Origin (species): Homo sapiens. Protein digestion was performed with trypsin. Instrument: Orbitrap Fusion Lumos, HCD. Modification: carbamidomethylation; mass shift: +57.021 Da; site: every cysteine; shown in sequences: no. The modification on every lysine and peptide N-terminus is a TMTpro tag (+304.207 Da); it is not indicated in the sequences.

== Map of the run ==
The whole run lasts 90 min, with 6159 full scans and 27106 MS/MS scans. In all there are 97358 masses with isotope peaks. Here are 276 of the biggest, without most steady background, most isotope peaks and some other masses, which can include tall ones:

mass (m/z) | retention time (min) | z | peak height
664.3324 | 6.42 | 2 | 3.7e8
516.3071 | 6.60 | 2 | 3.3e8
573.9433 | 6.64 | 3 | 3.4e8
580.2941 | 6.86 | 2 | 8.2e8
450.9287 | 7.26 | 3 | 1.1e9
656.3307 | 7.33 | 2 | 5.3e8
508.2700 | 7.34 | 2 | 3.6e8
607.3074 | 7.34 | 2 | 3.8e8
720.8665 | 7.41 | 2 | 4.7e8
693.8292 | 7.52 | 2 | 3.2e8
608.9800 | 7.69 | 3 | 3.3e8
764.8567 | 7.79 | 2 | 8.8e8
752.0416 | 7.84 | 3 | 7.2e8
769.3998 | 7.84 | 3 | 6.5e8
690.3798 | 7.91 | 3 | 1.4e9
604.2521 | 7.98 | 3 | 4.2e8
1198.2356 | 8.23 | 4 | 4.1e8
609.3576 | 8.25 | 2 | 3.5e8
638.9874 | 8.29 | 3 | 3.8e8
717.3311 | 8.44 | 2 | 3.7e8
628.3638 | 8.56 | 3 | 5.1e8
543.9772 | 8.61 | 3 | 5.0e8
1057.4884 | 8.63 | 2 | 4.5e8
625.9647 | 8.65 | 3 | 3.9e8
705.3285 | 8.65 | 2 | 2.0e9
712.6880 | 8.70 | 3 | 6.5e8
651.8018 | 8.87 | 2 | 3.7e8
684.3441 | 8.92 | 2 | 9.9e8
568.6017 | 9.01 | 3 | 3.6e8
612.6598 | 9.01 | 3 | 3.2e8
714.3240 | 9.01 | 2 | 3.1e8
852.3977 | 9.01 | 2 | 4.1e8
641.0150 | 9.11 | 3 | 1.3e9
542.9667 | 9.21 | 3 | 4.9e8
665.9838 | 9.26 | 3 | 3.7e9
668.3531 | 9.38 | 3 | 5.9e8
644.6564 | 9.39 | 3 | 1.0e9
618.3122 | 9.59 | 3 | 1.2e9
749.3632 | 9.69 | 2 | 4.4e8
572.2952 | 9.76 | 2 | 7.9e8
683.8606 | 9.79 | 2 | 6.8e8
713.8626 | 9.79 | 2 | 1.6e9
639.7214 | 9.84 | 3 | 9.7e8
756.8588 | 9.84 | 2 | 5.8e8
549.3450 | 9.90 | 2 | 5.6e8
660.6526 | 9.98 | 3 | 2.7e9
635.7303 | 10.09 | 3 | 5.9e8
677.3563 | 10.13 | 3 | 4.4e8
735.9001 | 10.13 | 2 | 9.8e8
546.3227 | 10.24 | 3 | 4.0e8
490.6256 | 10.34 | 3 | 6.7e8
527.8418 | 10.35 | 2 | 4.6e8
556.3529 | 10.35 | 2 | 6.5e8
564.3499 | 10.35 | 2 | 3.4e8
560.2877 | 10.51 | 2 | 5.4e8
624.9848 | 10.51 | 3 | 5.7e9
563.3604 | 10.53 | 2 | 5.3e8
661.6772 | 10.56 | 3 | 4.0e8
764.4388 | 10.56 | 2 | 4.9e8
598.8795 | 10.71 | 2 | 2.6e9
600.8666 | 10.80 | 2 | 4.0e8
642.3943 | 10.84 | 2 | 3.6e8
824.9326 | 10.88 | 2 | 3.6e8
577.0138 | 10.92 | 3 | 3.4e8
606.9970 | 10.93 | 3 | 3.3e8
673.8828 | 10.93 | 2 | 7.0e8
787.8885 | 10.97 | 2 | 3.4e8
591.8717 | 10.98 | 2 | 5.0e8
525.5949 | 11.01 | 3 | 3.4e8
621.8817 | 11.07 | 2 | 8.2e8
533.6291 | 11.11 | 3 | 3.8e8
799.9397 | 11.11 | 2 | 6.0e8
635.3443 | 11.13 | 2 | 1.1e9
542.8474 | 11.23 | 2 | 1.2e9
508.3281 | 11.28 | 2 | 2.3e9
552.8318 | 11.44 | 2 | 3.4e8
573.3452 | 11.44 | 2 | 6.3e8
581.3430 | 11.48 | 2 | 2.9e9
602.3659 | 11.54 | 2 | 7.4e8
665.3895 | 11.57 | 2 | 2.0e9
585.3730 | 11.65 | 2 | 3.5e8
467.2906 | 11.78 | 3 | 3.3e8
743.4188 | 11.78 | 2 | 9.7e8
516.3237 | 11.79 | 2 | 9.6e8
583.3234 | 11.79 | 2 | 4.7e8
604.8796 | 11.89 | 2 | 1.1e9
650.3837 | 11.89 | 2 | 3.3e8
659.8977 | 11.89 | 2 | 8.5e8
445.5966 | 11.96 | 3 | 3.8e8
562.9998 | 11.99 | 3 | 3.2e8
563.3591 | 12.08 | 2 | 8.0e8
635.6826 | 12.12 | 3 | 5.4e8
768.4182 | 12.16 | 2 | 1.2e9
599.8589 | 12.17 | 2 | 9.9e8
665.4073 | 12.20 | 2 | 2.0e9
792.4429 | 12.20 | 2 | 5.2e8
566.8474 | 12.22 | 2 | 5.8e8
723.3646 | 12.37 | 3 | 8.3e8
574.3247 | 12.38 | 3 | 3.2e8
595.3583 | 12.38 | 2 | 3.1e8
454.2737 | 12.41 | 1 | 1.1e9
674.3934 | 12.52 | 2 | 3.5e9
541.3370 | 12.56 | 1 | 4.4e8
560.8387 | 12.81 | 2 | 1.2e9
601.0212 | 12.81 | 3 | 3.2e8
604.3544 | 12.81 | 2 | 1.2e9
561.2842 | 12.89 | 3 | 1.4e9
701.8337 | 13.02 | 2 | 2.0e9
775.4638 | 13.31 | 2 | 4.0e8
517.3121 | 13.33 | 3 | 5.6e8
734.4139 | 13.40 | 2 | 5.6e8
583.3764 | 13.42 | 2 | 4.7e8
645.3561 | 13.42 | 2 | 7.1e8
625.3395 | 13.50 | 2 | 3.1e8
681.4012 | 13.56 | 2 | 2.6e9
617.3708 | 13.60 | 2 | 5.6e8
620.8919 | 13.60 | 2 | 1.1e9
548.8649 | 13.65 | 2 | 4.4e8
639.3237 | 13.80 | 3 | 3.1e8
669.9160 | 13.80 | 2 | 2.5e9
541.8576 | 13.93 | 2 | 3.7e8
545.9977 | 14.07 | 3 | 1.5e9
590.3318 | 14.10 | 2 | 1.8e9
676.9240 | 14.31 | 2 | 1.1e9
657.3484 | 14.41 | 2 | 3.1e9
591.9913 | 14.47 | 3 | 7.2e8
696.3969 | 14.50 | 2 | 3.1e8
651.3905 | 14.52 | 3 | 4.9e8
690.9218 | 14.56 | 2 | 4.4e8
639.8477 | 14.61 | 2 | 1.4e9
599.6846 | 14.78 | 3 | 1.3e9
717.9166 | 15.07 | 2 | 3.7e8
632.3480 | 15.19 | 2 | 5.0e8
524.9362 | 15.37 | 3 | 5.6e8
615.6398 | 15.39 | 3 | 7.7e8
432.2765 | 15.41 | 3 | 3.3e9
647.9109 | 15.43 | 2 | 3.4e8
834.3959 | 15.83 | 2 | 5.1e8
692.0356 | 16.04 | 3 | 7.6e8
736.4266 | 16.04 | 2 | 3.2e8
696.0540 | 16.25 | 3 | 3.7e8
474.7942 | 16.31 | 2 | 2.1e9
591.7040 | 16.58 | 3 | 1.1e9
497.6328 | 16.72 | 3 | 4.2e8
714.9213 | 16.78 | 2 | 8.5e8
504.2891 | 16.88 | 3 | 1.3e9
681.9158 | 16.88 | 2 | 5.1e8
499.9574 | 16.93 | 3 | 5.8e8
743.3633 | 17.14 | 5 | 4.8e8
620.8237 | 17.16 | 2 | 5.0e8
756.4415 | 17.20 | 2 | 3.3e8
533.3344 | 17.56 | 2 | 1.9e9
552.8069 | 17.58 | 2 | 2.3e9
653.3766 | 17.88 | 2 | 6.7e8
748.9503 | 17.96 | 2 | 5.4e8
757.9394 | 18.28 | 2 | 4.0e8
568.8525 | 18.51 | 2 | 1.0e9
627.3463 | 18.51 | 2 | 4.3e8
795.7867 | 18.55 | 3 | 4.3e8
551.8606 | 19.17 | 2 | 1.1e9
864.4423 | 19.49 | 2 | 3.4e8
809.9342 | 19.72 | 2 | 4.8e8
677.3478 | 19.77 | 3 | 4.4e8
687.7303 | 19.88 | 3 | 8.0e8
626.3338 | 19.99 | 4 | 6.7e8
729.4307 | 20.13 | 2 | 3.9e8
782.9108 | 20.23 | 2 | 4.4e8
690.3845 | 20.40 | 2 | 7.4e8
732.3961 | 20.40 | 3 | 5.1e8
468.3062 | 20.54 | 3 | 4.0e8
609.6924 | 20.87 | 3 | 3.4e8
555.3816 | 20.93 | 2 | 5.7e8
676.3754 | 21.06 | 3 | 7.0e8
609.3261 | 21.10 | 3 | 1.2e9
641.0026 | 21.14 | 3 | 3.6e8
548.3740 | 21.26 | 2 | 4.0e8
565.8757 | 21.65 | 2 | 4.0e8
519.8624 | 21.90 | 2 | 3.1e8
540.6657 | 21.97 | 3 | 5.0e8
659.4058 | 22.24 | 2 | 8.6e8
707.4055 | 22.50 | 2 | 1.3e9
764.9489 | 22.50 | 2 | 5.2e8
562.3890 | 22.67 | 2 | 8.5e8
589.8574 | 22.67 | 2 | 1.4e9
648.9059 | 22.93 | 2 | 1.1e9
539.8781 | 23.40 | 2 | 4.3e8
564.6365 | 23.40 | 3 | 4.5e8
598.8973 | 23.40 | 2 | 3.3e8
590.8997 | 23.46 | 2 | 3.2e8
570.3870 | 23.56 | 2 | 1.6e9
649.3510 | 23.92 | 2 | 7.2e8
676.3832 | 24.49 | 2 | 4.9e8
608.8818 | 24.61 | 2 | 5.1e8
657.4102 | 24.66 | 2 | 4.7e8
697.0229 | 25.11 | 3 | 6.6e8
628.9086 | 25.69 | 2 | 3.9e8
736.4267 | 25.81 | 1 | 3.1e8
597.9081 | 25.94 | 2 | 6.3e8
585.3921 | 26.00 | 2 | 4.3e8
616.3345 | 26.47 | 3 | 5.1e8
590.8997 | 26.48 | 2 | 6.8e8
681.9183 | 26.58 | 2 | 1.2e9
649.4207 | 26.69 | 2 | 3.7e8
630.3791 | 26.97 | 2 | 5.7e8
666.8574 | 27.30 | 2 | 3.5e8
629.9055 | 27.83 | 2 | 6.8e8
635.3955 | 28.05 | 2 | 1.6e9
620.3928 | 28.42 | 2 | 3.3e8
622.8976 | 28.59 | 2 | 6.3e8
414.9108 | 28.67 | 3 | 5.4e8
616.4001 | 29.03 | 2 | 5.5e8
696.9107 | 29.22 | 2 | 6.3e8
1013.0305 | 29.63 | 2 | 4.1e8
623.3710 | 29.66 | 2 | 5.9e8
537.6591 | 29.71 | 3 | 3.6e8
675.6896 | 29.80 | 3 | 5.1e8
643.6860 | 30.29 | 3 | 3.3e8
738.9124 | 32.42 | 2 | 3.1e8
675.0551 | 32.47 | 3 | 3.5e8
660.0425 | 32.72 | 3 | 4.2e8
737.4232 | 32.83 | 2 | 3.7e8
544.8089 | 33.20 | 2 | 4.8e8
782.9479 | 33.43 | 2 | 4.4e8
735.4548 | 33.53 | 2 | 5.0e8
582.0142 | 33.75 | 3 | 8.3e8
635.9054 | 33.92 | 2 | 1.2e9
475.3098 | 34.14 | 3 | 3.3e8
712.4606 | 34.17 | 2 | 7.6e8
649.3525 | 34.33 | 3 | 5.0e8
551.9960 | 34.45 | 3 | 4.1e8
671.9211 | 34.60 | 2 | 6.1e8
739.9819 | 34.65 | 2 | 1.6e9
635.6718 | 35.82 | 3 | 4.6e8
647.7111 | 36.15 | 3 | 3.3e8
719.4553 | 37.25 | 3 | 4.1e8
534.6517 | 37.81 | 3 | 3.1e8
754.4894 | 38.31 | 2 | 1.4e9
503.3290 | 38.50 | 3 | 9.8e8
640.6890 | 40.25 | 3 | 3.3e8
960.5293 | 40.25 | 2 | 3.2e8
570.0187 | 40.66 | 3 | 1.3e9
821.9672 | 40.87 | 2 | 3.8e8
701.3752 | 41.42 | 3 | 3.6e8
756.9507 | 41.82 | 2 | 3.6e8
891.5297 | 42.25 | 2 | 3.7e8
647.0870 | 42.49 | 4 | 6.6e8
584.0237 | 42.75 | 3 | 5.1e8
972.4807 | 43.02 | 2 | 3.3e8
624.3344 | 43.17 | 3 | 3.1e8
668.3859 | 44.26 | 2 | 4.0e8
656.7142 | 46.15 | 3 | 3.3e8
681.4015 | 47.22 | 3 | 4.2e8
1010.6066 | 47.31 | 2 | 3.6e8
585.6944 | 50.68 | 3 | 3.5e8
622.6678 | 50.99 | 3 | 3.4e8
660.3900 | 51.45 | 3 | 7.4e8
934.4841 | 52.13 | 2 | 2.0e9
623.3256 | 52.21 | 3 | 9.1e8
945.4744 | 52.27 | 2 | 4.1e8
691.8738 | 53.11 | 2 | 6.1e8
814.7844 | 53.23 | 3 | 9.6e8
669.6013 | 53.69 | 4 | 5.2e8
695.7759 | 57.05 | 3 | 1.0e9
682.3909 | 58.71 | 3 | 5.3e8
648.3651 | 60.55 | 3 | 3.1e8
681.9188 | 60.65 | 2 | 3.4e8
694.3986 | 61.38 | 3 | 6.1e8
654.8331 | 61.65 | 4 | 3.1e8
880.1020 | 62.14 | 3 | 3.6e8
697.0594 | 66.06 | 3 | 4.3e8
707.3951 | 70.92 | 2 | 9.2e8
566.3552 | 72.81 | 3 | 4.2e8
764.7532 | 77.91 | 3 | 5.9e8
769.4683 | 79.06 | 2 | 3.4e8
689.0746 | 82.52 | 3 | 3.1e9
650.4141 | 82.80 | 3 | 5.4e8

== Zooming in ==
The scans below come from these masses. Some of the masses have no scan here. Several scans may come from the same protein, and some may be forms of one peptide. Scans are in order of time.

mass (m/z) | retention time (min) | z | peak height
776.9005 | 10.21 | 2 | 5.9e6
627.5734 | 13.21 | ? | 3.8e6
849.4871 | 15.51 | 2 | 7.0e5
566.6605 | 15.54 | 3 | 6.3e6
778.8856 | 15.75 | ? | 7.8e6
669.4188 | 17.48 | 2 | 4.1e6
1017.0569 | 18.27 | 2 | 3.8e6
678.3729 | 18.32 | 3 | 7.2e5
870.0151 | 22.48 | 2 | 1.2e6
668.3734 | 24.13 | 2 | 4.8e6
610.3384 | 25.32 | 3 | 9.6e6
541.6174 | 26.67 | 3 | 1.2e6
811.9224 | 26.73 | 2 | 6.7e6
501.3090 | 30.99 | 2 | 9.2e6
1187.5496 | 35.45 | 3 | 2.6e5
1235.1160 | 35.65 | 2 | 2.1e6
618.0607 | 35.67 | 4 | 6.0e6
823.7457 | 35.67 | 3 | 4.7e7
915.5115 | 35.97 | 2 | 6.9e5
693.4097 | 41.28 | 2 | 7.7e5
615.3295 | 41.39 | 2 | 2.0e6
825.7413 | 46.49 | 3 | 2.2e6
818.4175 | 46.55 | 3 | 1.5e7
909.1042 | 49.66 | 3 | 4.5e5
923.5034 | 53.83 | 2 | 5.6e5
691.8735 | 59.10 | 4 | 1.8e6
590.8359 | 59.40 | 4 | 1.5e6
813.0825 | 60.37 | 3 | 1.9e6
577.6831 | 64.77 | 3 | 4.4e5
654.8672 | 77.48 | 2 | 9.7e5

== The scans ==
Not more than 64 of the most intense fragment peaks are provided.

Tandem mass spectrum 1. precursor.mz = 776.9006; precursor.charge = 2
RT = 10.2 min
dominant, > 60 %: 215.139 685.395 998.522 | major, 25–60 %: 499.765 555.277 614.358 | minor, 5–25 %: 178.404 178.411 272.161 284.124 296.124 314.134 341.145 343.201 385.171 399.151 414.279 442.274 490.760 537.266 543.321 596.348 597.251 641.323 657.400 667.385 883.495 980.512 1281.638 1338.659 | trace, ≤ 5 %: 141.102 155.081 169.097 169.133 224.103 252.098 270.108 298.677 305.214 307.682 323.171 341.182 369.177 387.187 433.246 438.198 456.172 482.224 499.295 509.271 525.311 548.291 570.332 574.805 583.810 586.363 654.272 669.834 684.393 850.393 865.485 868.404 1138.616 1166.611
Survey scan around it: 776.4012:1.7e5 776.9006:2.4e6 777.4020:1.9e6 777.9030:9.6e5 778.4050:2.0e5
Shortlist:
- HTAAPTDPADGPV (99%)
Source protein: Proteolipid protein 2 (PLP2, Q04941)
Identified fragments: b4 = 685.40, y2 = 215.14, b7 = 998.52, b3 = 614.36, b7^2+ = 499.77, y6 = 555.28, b1 = 442.27, PTD internal = 314.13, DPA internal = 284.12, b2 = 543.32, y3 = 272.16, PADG internal = 341.15, a4 = 657.40, y6-H2O = 537.27, PTDPAD internal = 597.25, b7-H2O^2+ = 490.76, b3-H2O = 596.35, b7-H2O = 980.51, b10 = 1281.64, b6 = 883.50, PTD-H2O internal = 296.12, b11 = 1338.66, a1 = 414.28, b10^2+ = 641.32, APTD internal = 385.17, DPAD internal = 399.15, b4-H2O = 667.39, b9-H2O^2+ = 574.81, b9 = 1166.61, a3 = 586.36, y4 = 387.19, AP-CO internal = 141.10, b6-H2O = 865.49, PADGP internal = 438.20, b8^2+ = 548.29, DGP internal = 270.11, b11^2+ = 669.83, GP internal = 155.08, y9 = 868.40, PTDPA internal = 482.22, b6-H2O^2+ = 433.25, AP internal = 169.10, b9^2+ = 583.81, y9-H2O = 850.39, TAAP internal = 341.18, a9 = 1138.62, tag ion = 305.21, b2-H2O = 525.31, y4-H2O = 369.18

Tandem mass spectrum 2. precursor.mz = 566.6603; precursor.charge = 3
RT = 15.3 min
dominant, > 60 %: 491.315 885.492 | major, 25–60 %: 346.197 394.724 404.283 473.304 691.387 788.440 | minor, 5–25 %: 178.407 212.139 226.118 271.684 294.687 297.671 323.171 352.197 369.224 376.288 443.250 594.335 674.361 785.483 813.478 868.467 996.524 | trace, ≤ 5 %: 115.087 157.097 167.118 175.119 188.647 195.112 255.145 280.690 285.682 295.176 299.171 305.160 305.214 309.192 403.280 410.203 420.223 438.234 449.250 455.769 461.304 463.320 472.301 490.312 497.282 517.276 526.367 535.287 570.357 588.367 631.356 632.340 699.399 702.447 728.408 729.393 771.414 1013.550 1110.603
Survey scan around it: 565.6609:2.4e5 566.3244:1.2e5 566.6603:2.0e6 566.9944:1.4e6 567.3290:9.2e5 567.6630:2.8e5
Shortlist:
- VSPPQPPPPQPPR (99%)
Source protein: Isoform 5 of Splicing factor 1 (SF1, Q15637-5)
Identified fragments: y8 = 885.49, b2 = 491.32, b2-H2O = 473.30, y7 = 788.44, y6 = 691.39, b1 = 404.28, y7^2+ = 394.72, y6^2+ = 346.20, y8^2+ = 443.25, b5 = 813.48, y5 = 594.34, PPQ internal = 323.17, a5 = 785.48, y3 = 369.22, y5^2+ = 297.67, PQ internal = 226.12, a1 = 376.29, y9-NH3 = 996.52, y3-NH3 = 352.20, y8-NH3 = 868.47, y6-NH3 = 674.36, PP internal = 195.11, PP-CO internal = 167.12, PPQP internal = 420.22, tag ion = 305.21, y7-NH3 = 771.41, b3-H2O = 570.36, PPQPP internal = 517.28, y9 = 1013.55, b3 = 588.37, a2 = 463.32, y10 = 1110.60, y4 = 497.28, SPPQ internal = 410.20, y2-NH3 = 255.15, y1 = 175.12

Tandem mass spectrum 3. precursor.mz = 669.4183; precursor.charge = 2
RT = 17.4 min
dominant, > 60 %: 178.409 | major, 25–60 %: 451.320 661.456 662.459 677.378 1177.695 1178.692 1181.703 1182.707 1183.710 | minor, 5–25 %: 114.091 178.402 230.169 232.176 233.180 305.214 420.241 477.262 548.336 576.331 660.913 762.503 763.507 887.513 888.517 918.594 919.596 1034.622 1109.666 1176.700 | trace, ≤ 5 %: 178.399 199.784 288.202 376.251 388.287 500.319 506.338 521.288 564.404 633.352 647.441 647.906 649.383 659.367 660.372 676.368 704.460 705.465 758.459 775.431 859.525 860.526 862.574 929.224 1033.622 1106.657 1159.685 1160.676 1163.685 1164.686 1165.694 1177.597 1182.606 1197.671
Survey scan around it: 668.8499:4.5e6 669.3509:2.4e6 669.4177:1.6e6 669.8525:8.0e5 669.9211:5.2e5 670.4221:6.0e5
Shortlist:
- DGVTPIK (99%)
Source protein: Caspase-7 (CASP7, P55210)
Identified fragments: y3 = 661.46, y1 = 451.32, b4 = 677.38, b1 = 420.24, b3 = 576.33, y4 = 762.50, a3 = 548.34, tag ion = 305.21, b6 = 887.51, b2 = 477.26, y6 = 918.59, y2 = 564.40, b4-H2O = 659.37, a4 = 649.38, a6 = 859.53

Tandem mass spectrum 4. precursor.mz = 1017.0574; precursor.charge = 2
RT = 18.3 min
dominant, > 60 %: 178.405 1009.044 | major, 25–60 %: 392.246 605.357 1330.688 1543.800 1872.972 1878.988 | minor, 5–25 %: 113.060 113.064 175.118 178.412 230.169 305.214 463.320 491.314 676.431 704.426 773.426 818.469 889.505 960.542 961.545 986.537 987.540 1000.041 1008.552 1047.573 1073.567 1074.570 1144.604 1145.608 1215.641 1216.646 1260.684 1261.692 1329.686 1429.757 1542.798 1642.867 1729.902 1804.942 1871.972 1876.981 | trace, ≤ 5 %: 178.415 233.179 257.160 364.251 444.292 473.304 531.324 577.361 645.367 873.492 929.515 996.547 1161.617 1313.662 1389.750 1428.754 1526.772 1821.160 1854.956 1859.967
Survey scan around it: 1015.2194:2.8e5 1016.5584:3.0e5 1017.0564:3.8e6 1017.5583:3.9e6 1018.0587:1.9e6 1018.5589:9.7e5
Shortlist:
- SVNVNAASGGVQNSGIVR (99%)
Source protein: Protein NEDD1 (NEDD1, Q8NHV4)
Identified fragments: b1 = 392.25, b3 = 605.36, y14 = 1329.69, b4 = 704.43, y1 = 175.12, y11 isotope = 1074.57, b2 = 491.31, b5 = 818.47, y12 = 1144.60, y11 = 1073.57, b6 = 889.51, b7 isotope = 961.55, b7 = 960.54, y10 isotope = 987.54, a4 = 676.43, tag ion = 305.21, y10 = 986.54, y13 = 1215.64, a2 = 463.32, y16 = 1542.80, b8 = 1047.57, b11 isotope = 1261.69, y7 = 773.43, b11 = 1260.68, y5 = 531.32, y4 = 444.29, b10 = 1161.62, y9 = 929.52, y15 = 1428.75, a3 = 577.36, a1 = 364.25, y6 = 645.37, y2-NH3 = 257.16, b2-H2O = 473.30

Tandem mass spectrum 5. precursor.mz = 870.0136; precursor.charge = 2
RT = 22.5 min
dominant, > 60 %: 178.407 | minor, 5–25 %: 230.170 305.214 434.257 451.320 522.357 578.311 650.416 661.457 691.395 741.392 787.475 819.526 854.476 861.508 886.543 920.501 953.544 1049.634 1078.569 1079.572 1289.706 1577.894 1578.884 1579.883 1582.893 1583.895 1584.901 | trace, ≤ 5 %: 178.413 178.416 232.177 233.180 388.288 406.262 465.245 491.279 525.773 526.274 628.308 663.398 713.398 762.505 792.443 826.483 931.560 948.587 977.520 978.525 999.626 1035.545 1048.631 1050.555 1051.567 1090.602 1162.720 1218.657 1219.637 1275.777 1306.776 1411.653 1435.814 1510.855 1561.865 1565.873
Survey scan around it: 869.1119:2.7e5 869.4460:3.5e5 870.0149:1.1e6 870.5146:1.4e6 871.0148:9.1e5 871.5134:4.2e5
Shortlist:
- EGSITQGTPLK (99%)
Source protein: Nuclear receptor corepressor 2 (NCOR2, Q9Y618)
Identified fragments: y3 = 661.46, y1 = 451.32, b8 = 1078.57, b1 = 434.26, b4 = 691.40, b3 = 578.31, p-NH3^2+ = 861.51, y5 = 819.53, tag ion = 305.21, b6 = 920.50, b7 isotope = 978.53, b5 = 792.44, b7 = 977.52, y7 = 1048.63, a4 = 663.40, y4 = 762.51, b2 = 491.28, a1 = 406.26
Likely co-fragmented peptide: CYLLVHQAK/2 at m/z 870.51, with y2 = 522.36, b2 = 628.31, y3 = 650.42, b3 = 741.39, y4 = 787.48, b4 = 854.48, y5 = 886.54, b5 = 953.54, y6 = 999.63, b6 = 1090.60, b7 = 1218.66, y8 = 1275.78, b8 = 1289.71

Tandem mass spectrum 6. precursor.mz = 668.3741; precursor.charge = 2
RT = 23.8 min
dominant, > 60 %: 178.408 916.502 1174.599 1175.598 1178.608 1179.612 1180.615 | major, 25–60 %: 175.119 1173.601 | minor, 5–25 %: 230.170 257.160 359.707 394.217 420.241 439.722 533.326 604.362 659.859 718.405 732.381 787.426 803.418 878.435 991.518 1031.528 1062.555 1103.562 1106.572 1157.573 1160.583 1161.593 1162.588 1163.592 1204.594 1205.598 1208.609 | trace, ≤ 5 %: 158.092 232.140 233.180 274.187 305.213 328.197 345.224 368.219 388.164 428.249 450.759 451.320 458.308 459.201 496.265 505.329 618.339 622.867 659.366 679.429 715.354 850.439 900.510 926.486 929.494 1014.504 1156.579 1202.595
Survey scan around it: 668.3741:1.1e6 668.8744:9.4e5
Shortlist:
- DIANCLAVR (99%)
Source protein: Sorting nexin-16 (SNX16, P57768)
Identified fragments: y8 = 916.50, y1 = 175.12, b1 = 420.24, b5 = 878.44, b7 = 1062.56, b3 = 604.36, b4 = 718.41, y7 = 803.42, b2 = 533.33, b6 = 991.52, p-NH3^2+ = 659.86, y2-NH3 = 257.16, y6 = 732.38, p-H2O^2+ = 659.37, y3 = 345.22, IANC internal = 459.20, y5 = 618.34, y1-NH3 = 158.09, y4 = 458.31, y2 = 274.19, y6-NH3 = 715.35, y3-NH3 = 328.20, a5 = 850.44, tag ion = 305.21, a2 = 505.33, NCL internal = 388.16

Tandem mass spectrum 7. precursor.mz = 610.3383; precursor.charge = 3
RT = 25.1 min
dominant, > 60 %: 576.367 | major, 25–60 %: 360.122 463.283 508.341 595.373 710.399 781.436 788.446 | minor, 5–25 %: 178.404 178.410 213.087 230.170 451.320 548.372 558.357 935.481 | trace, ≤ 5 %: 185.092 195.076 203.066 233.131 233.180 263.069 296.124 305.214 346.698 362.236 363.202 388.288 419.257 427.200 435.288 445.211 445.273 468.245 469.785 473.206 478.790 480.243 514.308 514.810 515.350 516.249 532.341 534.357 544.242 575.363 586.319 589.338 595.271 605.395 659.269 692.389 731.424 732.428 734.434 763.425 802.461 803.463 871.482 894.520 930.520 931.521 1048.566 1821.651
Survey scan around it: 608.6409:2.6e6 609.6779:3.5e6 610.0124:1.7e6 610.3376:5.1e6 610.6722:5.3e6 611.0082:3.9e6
Shortlist:
- GTIPDM(ox)IADSGK (99%)
Source protein: NEDD8-activating enzyme E1 regulatory subunit (NAE1, Q13564)
Identified fragments: b3 = 576.37, PDM(ox) internal = 360.12, b5 = 788.45, y4 = 710.40, b2 = 463.28, y3 = 595.37, y2 = 508.34, y5 = 781.44, b6 = 935.48, PD internal = 213.09, a3 = 548.37, y1 = 451.32, b3-H2O = 558.36, y4-H2O = 692.39, y5-H2O = 763.43, b6-CH4SO = 871.48, tag ion = 305.21, y6 = 894.52, b2-H2O = 445.27, IPDM(ox) internal = 473.21, DM(ox) internal = 263.07, b1 = 362.24, PD-CO internal = 185.09, PDM(ox)IAD internal = 659.27, a2 = 435.29, PDM(ox)IA internal = 544.24, y4-H2O^2+ = 346.70, b7 = 1048.57, DS internal = 203.07

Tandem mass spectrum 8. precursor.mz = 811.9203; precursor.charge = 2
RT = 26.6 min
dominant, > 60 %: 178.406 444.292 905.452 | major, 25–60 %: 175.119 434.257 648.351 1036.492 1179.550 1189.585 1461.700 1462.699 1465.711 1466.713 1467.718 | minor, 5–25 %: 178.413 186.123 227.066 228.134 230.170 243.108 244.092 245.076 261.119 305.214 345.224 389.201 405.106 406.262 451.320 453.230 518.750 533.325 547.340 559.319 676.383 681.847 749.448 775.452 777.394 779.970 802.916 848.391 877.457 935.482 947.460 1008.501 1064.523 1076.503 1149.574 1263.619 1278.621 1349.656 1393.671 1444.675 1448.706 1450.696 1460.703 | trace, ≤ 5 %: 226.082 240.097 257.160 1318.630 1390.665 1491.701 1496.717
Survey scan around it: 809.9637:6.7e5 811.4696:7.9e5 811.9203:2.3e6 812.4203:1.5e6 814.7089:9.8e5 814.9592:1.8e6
Shortlist:
- ELEVCEDVAVR (99%)
Source protein: Condensin-2 complex subunit D3 (NCAPD3, P42695)
Identified fragments: y4 = 444.29, b7 = 1179.55, b1 = 434.26, y1 = 175.12, y10 = 1189.59, b4 = 775.45, b3 = 676.38, y8 = 947.46, y5 = 559.32, y9 = 1076.50, y7 = 848.39, y3 = 345.22, b2 = 547.34, b9 = 1349.66, b8 = 1278.62, p-H2O^2+ = 802.92, tag ion = 305.21, b5 = 935.48, b6 = 1064.52, CED internal = 405.11, a1 = 406.26, y2-NH3 = 257.16

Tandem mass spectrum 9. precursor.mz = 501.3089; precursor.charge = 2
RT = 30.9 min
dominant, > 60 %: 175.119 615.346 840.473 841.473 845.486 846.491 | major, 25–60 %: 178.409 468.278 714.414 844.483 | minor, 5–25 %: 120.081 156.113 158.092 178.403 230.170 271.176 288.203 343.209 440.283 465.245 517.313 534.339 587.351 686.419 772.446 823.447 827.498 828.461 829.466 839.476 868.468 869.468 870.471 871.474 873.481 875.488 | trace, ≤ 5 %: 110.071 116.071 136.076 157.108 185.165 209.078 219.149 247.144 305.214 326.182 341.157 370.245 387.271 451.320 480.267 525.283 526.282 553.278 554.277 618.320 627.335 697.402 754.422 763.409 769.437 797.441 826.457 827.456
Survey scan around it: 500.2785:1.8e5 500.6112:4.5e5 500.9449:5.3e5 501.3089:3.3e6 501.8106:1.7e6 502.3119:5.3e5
Shortlist: unidentified

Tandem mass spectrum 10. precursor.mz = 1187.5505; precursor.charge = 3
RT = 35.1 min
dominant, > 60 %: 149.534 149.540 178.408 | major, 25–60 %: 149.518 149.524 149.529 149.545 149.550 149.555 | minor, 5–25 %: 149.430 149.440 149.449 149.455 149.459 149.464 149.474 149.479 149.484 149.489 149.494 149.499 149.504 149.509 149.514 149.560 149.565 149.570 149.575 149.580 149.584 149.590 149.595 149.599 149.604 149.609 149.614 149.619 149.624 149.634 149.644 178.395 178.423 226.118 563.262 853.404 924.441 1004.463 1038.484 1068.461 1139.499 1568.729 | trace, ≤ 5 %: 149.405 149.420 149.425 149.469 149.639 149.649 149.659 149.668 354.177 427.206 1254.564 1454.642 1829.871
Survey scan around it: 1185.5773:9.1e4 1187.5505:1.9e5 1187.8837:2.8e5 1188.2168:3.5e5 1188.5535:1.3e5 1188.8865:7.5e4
Shortlist:
- SM(ox)ANEANSEEAITPQQSAELASM(ox)ELNESSR (60%)
- other (40%)
Source protein: Nuclear receptor corepressor 2 (NCOR2, Q9Y618), if the peptide is right
Identified fragments: b6 = 924.44, b7 = 1038.48, b5 = 853.40, y9-CH4SO = 1004.46, y9 = 1068.46, y10 = 1139.50, b15-CH4SO = 1829.87, b9 = 1254.56, b11 = 1454.64

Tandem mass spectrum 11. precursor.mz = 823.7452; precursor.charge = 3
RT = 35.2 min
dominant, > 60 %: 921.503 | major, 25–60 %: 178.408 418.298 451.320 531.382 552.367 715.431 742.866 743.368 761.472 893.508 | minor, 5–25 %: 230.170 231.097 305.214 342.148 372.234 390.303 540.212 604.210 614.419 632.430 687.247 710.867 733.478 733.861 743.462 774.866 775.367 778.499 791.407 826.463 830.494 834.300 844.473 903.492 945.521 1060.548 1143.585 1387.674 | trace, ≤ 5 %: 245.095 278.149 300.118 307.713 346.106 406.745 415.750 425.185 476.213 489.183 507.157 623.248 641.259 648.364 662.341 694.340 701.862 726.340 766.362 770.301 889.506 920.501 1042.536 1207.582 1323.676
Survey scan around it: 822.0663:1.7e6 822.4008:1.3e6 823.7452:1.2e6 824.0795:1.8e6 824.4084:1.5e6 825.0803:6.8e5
Shortlist:
- LLTECPPM(ox)M(ox)DTEYTK (99%)
Source protein: Exportin-2 (CSE1L, P55060)
Identified fragments: b5 = 921.50, b4 = 761.47, y2 = 552.37, y3 = 715.43, y10-CH4SO^2+ isotope = 743.37, y1 = 451.32, a5 = 893.51, y10-CH4SO^2+ = 742.87, b1 = 418.30, b2 = 531.38, b3 = 632.43, y10^2+ isotope = 775.37, y4 = 844.47, y10^2+ = 774.87, y5 = 945.52, PPM(ox)M(ox)D internal = 604.21, y6 = 1060.55, PPM(ox) internal = 342.15, tag ion = 305.21, TE internal = 231.10, a1 = 390.30, b4-H2O = 743.46, b3-H2O = 614.42, a4 = 733.48, y7-CH4SO = 1143.59, b5-H2O = 903.49, y4-H2O = 826.46, y9-CH4SO = 1387.67, PPM(ox)M(ox) internal = 489.18, y9-CH4SO^2+ = 694.34, PM(ox)M(ox)D internal = 507.16, y7 = 1207.58, y9^2+ = 726.34, y6-H2O = 1042.54, PM(ox) internal = 245.10

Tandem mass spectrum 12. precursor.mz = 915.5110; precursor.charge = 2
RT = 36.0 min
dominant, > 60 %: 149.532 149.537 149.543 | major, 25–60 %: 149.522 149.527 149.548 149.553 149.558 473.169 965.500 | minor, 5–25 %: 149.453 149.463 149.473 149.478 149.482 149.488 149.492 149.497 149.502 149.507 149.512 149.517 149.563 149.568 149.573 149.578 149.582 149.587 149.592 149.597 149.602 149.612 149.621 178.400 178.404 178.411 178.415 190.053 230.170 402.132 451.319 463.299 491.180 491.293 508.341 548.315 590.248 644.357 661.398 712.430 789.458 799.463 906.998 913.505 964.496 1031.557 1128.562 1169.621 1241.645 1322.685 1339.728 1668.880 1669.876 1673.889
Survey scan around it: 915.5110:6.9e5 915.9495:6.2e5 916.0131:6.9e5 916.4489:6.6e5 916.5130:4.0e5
Shortlist:
- WGIQQNSGFGK (90%)
Source protein: UAP56-interacting factor (FYTTD1, Q96QD9)
Identified fragments: b1 = 491.29, b3 = 661.40, y2 = 508.34, y4 = 712.43, y6 = 913.51, b2 = 548.32, y5 = 799.46, b4 = 789.46, y10 = 1339.73, p-NH3^2+ = 907.00, y8 = 1169.62, b9 = 1322.69, b6 = 1031.56, a1 = 463.30, y1 = 451.32

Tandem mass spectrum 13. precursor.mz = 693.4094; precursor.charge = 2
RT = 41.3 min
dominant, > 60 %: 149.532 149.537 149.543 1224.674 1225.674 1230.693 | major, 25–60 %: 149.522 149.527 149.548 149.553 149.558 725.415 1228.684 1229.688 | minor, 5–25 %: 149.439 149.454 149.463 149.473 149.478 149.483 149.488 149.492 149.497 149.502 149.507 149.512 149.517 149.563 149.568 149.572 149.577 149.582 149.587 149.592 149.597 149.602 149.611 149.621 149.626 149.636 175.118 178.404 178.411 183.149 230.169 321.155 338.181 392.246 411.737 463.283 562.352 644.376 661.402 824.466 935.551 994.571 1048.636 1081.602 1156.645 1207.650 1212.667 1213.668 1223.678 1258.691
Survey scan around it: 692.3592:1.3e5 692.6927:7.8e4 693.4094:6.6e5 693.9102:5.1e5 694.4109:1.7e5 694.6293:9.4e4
Shortlist:
- SAVYPLLYR (90%)
Source protein: Nuclear receptor corepressor 2 (NCOR2, Q9Y618)
Identified fragments: b4 = 725.42, b3 = 562.35, y1 = 175.12, b6 = 935.55, y5 = 661.40, y8 = 994.57, b2 = 463.28, y5-NH3 = 644.38, y2-NH3 = 321.16, y6 = 824.47, b1 = 392.25, b7 = 1048.64, y2 = 338.18

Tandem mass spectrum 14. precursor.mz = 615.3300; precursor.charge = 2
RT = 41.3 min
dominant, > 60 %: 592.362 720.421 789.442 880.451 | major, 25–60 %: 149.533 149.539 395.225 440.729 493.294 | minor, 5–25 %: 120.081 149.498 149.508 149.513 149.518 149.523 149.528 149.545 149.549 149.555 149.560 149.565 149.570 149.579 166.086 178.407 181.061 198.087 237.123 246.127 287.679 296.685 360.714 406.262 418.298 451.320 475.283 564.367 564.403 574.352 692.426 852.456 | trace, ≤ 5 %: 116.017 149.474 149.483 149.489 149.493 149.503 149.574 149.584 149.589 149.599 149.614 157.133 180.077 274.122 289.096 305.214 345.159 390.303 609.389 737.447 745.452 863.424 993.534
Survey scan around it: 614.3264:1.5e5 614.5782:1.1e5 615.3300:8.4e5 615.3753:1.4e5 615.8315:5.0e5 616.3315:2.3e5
Shortlist:
- TSVQCIAF (99%)
Source protein: Protein NEDD1 (NEDD1, Q8NHV4)
Identified fragments: b3 = 592.36, b4 = 720.42, b5 = 880.45, b2 = 493.29, a5 = 852.46, b2-H2O = 475.28, CI-CO internal = 246.13, y1 = 166.09, y2 = 237.12, a3 = 564.37, imm F = 120.08, b1 = 406.26, b3-H2O = 574.35, a4 = 692.43, tag ion = 305.21, CI internal = 274.12, b5-NH3 = 863.42, QC internal = 289.10, CIA internal = 345.16, b6 = 993.53

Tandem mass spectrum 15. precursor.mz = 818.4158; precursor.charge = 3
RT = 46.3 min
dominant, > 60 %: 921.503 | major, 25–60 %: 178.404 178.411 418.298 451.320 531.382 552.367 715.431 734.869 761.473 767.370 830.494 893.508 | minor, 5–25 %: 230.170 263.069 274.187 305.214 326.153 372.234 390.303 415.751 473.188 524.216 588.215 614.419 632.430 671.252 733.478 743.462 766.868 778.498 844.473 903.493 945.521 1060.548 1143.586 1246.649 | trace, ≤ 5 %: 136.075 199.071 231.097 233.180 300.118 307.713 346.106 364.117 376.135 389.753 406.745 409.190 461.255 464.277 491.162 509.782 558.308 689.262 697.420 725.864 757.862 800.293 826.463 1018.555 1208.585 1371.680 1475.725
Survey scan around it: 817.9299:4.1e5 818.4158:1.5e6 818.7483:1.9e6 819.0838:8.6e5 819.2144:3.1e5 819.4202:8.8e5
Against scan 11, this peptide measures about 15.99 Da lighter. The peaks in common include that scan's b4, b5, y1, y2, y3, y4, y5 and y6. Moved by the same mass, divided by the ion's charge: that scan's y10^2+ to 766.87.
Shortlist:
- LLTECPPMM(ox)DTEYTK (90%)
- LLTECPPM(ox)MDTEYTK (10%)
Source protein: Exportin-2 (CSE1L, P55060)
Identified fragments under the best match: b5 = 921.50, y2 = 552.37, b4 = 761.47, y3 = 715.43, y1 = 451.32, b2 = 531.38, a5 = 893.51, b1 = 418.30, y10^2+ isotope = 767.37, y10-CH4SO^2+ = 734.87, b3 = 632.43, y10^2+ = 766.87, y4 = 844.47, y5 = 945.52, PPMM(ox)D internal = 588.22, y6 = 1060.55, PPMM(ox) internal = 473.19, PPM internal = 326.15, y7-CH4SO = 1143.59, b4-H2O = 743.46, b8 = 1246.65, M(ox)D internal = 263.07, a4 = 733.48, b5-H2O = 903.49, tag ion = 305.21, a1 = 390.30, b3-H2O = 614.42, y4-H2O = 826.46, PPMM(ox)DT internal = 689.26, y10-H2O^2+ = 757.86, y9-CH4SO = 1371.68, M(ox)DT-H2O internal = 346.11, imm Y = 136.08, PMM(ox) internal = 376.14, b6 = 1018.56, PMM(ox)D internal = 491.16, TE internal = 231.10, M(ox)DT internal = 364.12, y3-H2O = 697.42

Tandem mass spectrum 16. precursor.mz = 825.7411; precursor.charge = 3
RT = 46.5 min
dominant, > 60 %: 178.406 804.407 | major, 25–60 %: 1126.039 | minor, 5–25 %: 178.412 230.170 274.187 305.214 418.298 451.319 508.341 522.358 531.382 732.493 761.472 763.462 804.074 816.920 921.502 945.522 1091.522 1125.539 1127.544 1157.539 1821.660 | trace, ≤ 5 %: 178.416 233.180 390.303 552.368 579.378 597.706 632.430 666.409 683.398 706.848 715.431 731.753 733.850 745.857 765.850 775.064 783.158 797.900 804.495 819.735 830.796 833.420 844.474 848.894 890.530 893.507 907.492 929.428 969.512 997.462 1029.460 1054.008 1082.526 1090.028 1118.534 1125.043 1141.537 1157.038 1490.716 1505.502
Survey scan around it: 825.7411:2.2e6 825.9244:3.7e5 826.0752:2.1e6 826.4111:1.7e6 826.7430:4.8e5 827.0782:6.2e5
Shortlist:
- LLTECPPMM(ox)DTEYTK with a sodium ion in place of a proton (+21.982 Da); the site is not settled (50%)
- LLTECPPM(ox)MDTEYTK, carrying a sodium ion in place of a proton (+21.982 Da) at an undetermined site (40%)
Source protein: Exportin-2 (CSE1L, P55060)
Identified fragments under the best match: p-CH4SO^3+ = 804.41, y1 = 451.32, b1 = 418.30, tag ion = 305.21, b2 = 531.38, b4 = 761.47, b5 = 921.50, y5 = 945.52, a1 = 390.30, y10-CH4SO = 1490.72, y14-CH4SO^2+ = 997.46, p-H2O^3+ = 819.74, y3 = 715.43, y2 = 552.37, y14^2+ = 1029.46, b3 = 632.43, y4 = 844.47, a5 = 893.51, y6 = 1082.53

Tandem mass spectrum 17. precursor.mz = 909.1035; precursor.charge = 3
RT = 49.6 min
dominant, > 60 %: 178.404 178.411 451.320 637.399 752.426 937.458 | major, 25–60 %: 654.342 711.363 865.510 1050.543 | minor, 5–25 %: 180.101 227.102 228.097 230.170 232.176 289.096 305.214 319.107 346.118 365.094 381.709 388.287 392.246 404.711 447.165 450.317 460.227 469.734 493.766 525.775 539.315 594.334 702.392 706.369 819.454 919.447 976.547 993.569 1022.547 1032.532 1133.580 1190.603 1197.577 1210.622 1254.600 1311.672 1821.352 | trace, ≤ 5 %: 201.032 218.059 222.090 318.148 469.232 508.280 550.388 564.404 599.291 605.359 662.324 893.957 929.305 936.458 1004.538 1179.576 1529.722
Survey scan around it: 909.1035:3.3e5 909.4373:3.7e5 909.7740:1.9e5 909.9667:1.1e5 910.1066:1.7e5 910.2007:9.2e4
Shortlist:
- SFDGPEIM(ox)GCTGCQIDWK (99%)
Source protein: Nucleosome assembly protein 1-like 1 (NAP1L1, P55209)
Identified fragments: y1 = 451.32, b6 = 937.46, y3 = 752.43, y2 = 637.40, b3 = 654.34, b7 = 1050.54, b4 = 711.36, y4 = 865.51, b8 = 1197.58, y5 = 993.57, tag ion = 305.21, b1 = 392.25, y7 = 1210.62, b9 = 1254.60, CQ internal = 289.10, b8-CH4SO = 1133.58, a7 = 1022.55, b6-H2O = 919.45, GCT internal = 319.11, b7-H2O = 1032.53, y8 = 1311.67, b2 = 539.32, TGCQ internal = 447.17, PE internal = 227.10, b9-CH4SO = 1190.60, M(ox)GC internal = 365.09, GCQ internal = 346.12, y5-NH3 = 976.55, GC internal = 218.06, IM(ox)G internal = 318.15, b8-H2O = 1179.58

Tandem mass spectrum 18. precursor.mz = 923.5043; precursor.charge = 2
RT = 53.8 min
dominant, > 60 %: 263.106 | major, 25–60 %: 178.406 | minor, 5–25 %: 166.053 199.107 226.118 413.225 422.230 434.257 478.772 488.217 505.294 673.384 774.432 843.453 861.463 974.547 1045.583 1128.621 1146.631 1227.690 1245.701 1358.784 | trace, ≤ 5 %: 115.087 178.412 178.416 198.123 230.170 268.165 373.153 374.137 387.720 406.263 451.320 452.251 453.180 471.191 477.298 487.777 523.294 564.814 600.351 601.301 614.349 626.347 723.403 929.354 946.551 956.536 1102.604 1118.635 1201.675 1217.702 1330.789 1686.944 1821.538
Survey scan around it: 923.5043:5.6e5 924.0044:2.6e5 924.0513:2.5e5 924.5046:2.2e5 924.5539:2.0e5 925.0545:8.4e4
Shortlist:
- EAPATSIATVLPQPM(ox) (99%)
Source protein: Protein NEDD1 (NEDD1, Q8NHV4)
Identified fragments: y2 = 263.11, b10-H2O = 1227.69, y4 = 488.22, b6 = 861.46, b8 = 1045.58, b11 = 1358.78, b2 = 505.29, b9 = 1146.63, b9-H2O = 1128.62, b7 = 974.55, b10 = 1245.70, b6-H2O = 843.45, PQ internal = 226.12, y2-CH4SO = 199.11, b1 = 434.26, y1 = 166.05, b5 = 774.43, b4 = 673.38, y5 = 601.30, b7-H2O = 956.54, y4-NH3 = 471.19, a7 = 946.55, a10 = 1217.70, a2 = 477.30, y3-H2O = 373.15, a9 = 1118.64, a1 = 406.26, y3-NH3 = 374.14, a11 = 1330.79, PQ-CO internal = 198.12

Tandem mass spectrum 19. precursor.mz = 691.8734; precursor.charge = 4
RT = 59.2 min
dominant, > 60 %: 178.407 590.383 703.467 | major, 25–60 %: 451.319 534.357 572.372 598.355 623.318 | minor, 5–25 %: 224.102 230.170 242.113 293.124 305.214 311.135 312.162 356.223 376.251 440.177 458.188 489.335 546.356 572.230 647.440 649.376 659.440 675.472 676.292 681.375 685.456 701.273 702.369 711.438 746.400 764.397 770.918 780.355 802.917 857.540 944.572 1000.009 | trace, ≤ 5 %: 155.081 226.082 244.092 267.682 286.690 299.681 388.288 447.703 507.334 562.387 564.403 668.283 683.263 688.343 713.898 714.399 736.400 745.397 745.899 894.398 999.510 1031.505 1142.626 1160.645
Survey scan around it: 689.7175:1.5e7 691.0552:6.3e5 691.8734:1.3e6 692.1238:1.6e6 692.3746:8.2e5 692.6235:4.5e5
Shortlist:
- ALTLPGSSENEYIM(ox)KAIM(ox)R (90%)
Source protein: Exportin-2 (CSE1L, P55060)
Identified fragments: b4 = 703.47, b3 = 590.38, b3-H2O = 572.37, b4-H2O = 685.46, b2 = 489.34, b1 = 376.25, a4 = 675.47, PGS internal = 242.11, PGSSEN internal = 572.23, b7 = 944.57, tag ion = 305.21, PGSSE internal = 458.19, y9^2+ isotope = 746.40, b6 = 857.54, PGS-H2O internal = 224.10, b9 = 1160.65, y9^2+ = 745.90, a3 = 562.39, b9-H2O = 1142.63

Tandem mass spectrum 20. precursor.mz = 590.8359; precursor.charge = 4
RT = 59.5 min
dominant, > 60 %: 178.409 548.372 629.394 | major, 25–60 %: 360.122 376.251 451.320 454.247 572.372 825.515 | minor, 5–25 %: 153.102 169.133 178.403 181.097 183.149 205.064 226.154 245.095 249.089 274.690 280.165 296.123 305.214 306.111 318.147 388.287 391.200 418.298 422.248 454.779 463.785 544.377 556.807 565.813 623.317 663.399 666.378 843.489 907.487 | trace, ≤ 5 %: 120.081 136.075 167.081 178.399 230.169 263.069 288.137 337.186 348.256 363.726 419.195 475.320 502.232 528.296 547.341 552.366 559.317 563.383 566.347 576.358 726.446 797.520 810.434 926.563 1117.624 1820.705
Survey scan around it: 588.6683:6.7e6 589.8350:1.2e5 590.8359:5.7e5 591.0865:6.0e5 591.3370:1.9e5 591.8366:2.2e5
Shortlist:
- APVGPVTM(ox)GLPLPM(ox)DPK (99%)
Source protein: Nuclear receptor corepressor 2 (NCOR2, Q9Y618)
Identified fragments: y2 = 548.37, b4 = 629.39, b1 = 376.25, y5^2+ = 454.25, b3 = 572.37, PM(ox)D internal = 360.12, y1 = 451.32, b6 = 825.52, y3 = 663.40, y2^2+ = 274.69, PM(ox) internal = 245.10, y5 = 907.49, TM(ox)G internal = 306.11, y5-CH4SO = 843.49, y5-CH4SO^2+ = 422.25, M(ox)GL internal = 318.15, a3 = 544.38, tag ion = 305.21, M(ox)G internal = 205.06, TM(ox) internal = 249.09, TM(ox)GL internal = 419.20, y4 = 810.43, a6 = 797.52, M(ox)D internal = 263.07, b7 = 926.56, b5 = 726.45, y7^2+ = 559.32, PVTM(ox)G internal = 502.23, y7 = 1117.62, a1 = 348.26

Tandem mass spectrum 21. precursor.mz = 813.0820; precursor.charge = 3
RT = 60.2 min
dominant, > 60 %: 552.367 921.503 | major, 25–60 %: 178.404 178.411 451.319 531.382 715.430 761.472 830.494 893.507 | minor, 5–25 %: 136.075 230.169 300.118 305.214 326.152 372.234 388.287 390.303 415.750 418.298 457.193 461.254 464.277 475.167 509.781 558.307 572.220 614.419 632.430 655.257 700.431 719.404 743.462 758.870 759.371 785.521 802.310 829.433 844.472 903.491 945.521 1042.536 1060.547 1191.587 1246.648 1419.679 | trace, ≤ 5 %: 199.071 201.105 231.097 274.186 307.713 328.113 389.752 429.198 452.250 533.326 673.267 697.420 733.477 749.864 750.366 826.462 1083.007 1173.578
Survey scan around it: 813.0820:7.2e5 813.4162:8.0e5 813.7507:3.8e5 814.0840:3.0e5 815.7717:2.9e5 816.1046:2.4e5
Relative to scan 15, this peptide measures about 16.00 Da lighter. The peaks in common include scan 15's b5, b8, y1, y2, y3, y4, y5 and y6. Moved by the same mass, divided by the ion's charge: scan 15's y10^2+ to 758.87.
Shortlist:
- LLTECPPMMDTEYTK (99%)
Source protein: Exportin-2 (CSE1L, P55060)
Identified fragments: b5 = 921.50, y2 = 552.37, y1 = 451.32, y3 = 715.43, b4 = 761.47, b2 = 531.38, a5 = 893.51, b1 = 418.30, b3 = 632.43, PPMMD internal = 572.22, y10^2+ isotope = 759.37, y10^2+ = 758.87, PPM internal = 326.15, y4 = 844.47, y6 = 1060.55, y5 = 945.52, y7 = 1191.59, tag ion = 305.21, b3-H2O = 614.42, b5-H2O = 903.49, b8 = 1246.65, PPMM internal = 457.19, b4-H2O = 743.46, a1 = 390.30, imm Y = 136.08, PMMD internal = 475.17, y6-H2O = 1042.54, y9 = 1419.68, a4 = 733.48, y10-H2O^2+ isotope = 750.37, y4-H2O = 826.46, PPMMDT internal = 673.27, y3-H2O = 697.42, y10-H2O^2+ = 749.86, y7-H2O = 1173.58, TE internal = 231.10

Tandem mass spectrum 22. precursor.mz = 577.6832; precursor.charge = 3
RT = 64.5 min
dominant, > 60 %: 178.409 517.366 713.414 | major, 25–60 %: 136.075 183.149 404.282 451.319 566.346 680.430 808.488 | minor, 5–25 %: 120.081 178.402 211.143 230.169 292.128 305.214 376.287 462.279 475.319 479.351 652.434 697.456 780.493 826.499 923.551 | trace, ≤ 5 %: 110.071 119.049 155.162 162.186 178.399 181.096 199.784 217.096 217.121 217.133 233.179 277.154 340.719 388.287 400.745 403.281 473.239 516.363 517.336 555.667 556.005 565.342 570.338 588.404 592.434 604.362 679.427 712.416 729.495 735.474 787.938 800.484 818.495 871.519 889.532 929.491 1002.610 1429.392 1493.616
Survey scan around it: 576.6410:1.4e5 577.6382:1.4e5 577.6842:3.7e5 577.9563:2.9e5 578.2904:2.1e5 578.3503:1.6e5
Shortlist:
- VLYQPLFDK (99%)
Source protein: Nucleosome assembly protein 1-like 1 (NAP1L1, P55209)
Identified fragments: b2 = 517.37, y3 = 713.41, b4 = 808.49, imm Y = 136.08, b3 = 680.43, y2 = 566.35, y1 = 451.32, b1 = 404.28, PL-CO internal = 183.15, y5 = 923.55, imm F = 120.08, y4 = 826.50, a4 = 780.49, a1 = 376.29, PL internal = 211.14, a3 = 652.43, tag ion = 305.21, YQ internal = 292.13, y5^2+ = 462.28, PLFD internal = 473.24, LY internal = 277.15

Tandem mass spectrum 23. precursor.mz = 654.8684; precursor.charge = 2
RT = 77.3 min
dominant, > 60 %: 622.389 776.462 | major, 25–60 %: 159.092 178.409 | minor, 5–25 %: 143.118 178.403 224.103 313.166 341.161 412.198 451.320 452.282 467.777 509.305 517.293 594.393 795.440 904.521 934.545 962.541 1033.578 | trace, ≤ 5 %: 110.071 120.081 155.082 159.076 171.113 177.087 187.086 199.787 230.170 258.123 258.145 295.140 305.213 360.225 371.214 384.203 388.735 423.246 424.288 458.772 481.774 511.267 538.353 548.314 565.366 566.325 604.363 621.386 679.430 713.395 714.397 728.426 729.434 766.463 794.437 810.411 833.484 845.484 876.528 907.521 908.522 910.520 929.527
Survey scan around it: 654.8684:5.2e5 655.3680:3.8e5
Shortlist:
- FGLPGWAVAS (99%)
Source protein: Pantothenate kinase 2, mitochondrial (PANK2, Q9BZ23) (or a close relative)
Identified fragments: b3 = 622.39, b5 = 776.46, imm W = 159.09, PGW internal = 341.16, b2 = 509.31, a3 = 594.39, b7 = 1033.58, PGWA internal = 412.20, b6 = 962.54, b1 = 452.28, GL-CO internal = 143.12, a6 = 934.55, imm F = 120.08, y3-H2O = 258.15, y2-H2O = 159.08, PG internal = 155.08, y2 = 177.09, GL internal = 171.11, tag ion = 305.21, a1 = 424.29, WA internal = 258.12, PGWAV internal = 511.27

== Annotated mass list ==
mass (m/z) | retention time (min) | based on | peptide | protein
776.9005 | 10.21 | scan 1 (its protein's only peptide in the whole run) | HTAAPTDPADGPV | PLP2 (rests on one peptide)
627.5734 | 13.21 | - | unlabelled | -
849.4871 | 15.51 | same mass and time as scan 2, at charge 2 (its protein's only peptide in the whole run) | VSPPQPPPPQPPR | SF1 (rests on one peptide)
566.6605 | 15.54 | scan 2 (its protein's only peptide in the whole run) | VSPPQPPPPQPPR | SF1 (rests on one peptide)
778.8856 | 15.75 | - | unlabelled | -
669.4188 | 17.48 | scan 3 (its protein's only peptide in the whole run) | DGVTPIK | CASP7 (rests on one peptide)
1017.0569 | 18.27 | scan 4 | SVNVNAASGGVQNSGIVR | NEDD1
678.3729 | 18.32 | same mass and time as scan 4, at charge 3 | SVNVNAASGGVQNSGIVR | NEDD1
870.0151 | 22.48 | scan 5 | EGSITQGTPLK | NCOR2
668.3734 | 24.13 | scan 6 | DIANCLAVR | SNX16
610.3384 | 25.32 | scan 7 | GTIPDM(ox)IADSGK | NAE1
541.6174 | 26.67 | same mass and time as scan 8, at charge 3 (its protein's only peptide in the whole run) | ELEVCEDVAVR | NCAPD3 (rests on one peptide)
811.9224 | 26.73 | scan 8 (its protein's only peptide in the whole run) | ELEVCEDVAVR | NCAPD3 (rests on one peptide)
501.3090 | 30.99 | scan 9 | unlabelled | -
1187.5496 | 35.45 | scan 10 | SM(ox)ANEANSEEAITPQQSAELASM(ox)ELNESSR (uncertain) | NCOR2, if the peptide is right
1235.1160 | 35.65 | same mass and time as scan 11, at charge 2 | LLTECPPM(ox)M(ox)DTEYTK | CSE1L
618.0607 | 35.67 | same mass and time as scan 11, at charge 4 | LLTECPPM(ox)M(ox)DTEYTK | CSE1L
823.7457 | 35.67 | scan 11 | LLTECPPM(ox)M(ox)DTEYTK | CSE1L
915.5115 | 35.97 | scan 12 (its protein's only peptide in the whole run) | WGIQQNSGFGK | FYTTD1 (rests on one peptide)
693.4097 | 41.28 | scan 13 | SAVYPLLYR | NCOR2
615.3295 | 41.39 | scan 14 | TSVQCIAF | NEDD1
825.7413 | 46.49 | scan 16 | LLTECPPMM(ox)DTEYTK with a sodium ion in place of a proton (+21.982 Da); the site is not settled (site uncertain) | CSE1L
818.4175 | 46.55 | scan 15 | LLTECPPMM(ox)DTEYTK (site uncertain) | CSE1L
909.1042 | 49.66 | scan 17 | SFDGPEIM(ox)GCTGCQIDWK | NAP1L1
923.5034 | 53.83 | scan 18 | EAPATSIATVLPQPM(ox) | NEDD1
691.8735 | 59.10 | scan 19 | ALTLPGSSENEYIM(ox)KAIM(ox)R | CSE1L
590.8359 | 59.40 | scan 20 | APVGPVTM(ox)GLPLPM(ox)DPK | NCOR2
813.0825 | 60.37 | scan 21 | LLTECPPMMDTEYTK | CSE1L
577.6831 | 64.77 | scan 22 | VLYQPLFDK | NAP1L1
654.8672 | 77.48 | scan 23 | FGLPGWAVAS | PANK2 (or a close relative)

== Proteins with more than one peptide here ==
- Scans 4, 14 and 18: 3 peptides of Protein NEDD1 (NEDD1, Q8NHV4). These scans cover residues 292-299 and 325-357 of its 660 residues.
- Scans 5, 13 and 20: 3 peptides of Nuclear receptor corepressor 2 (NCOR2, Q9Y618). These scans cover residues 1143-1159, 1448-1458 and 2236-2244 of its 2514 residues. Scan 10 may belong here too.
- Scans 11, 15, 16, 19 and 21: 2 peptides of Exportin-2 (CSE1L, P55060). These scans cover residues 560-578 and 849-863 of its 971 residues.
- Scans 17 and 22: 2 peptides of Nucleosome assembly protein 1-like 1 (NAP1L1, P55209). These scans cover residues 108-116 and 246-263 of its 391 residues.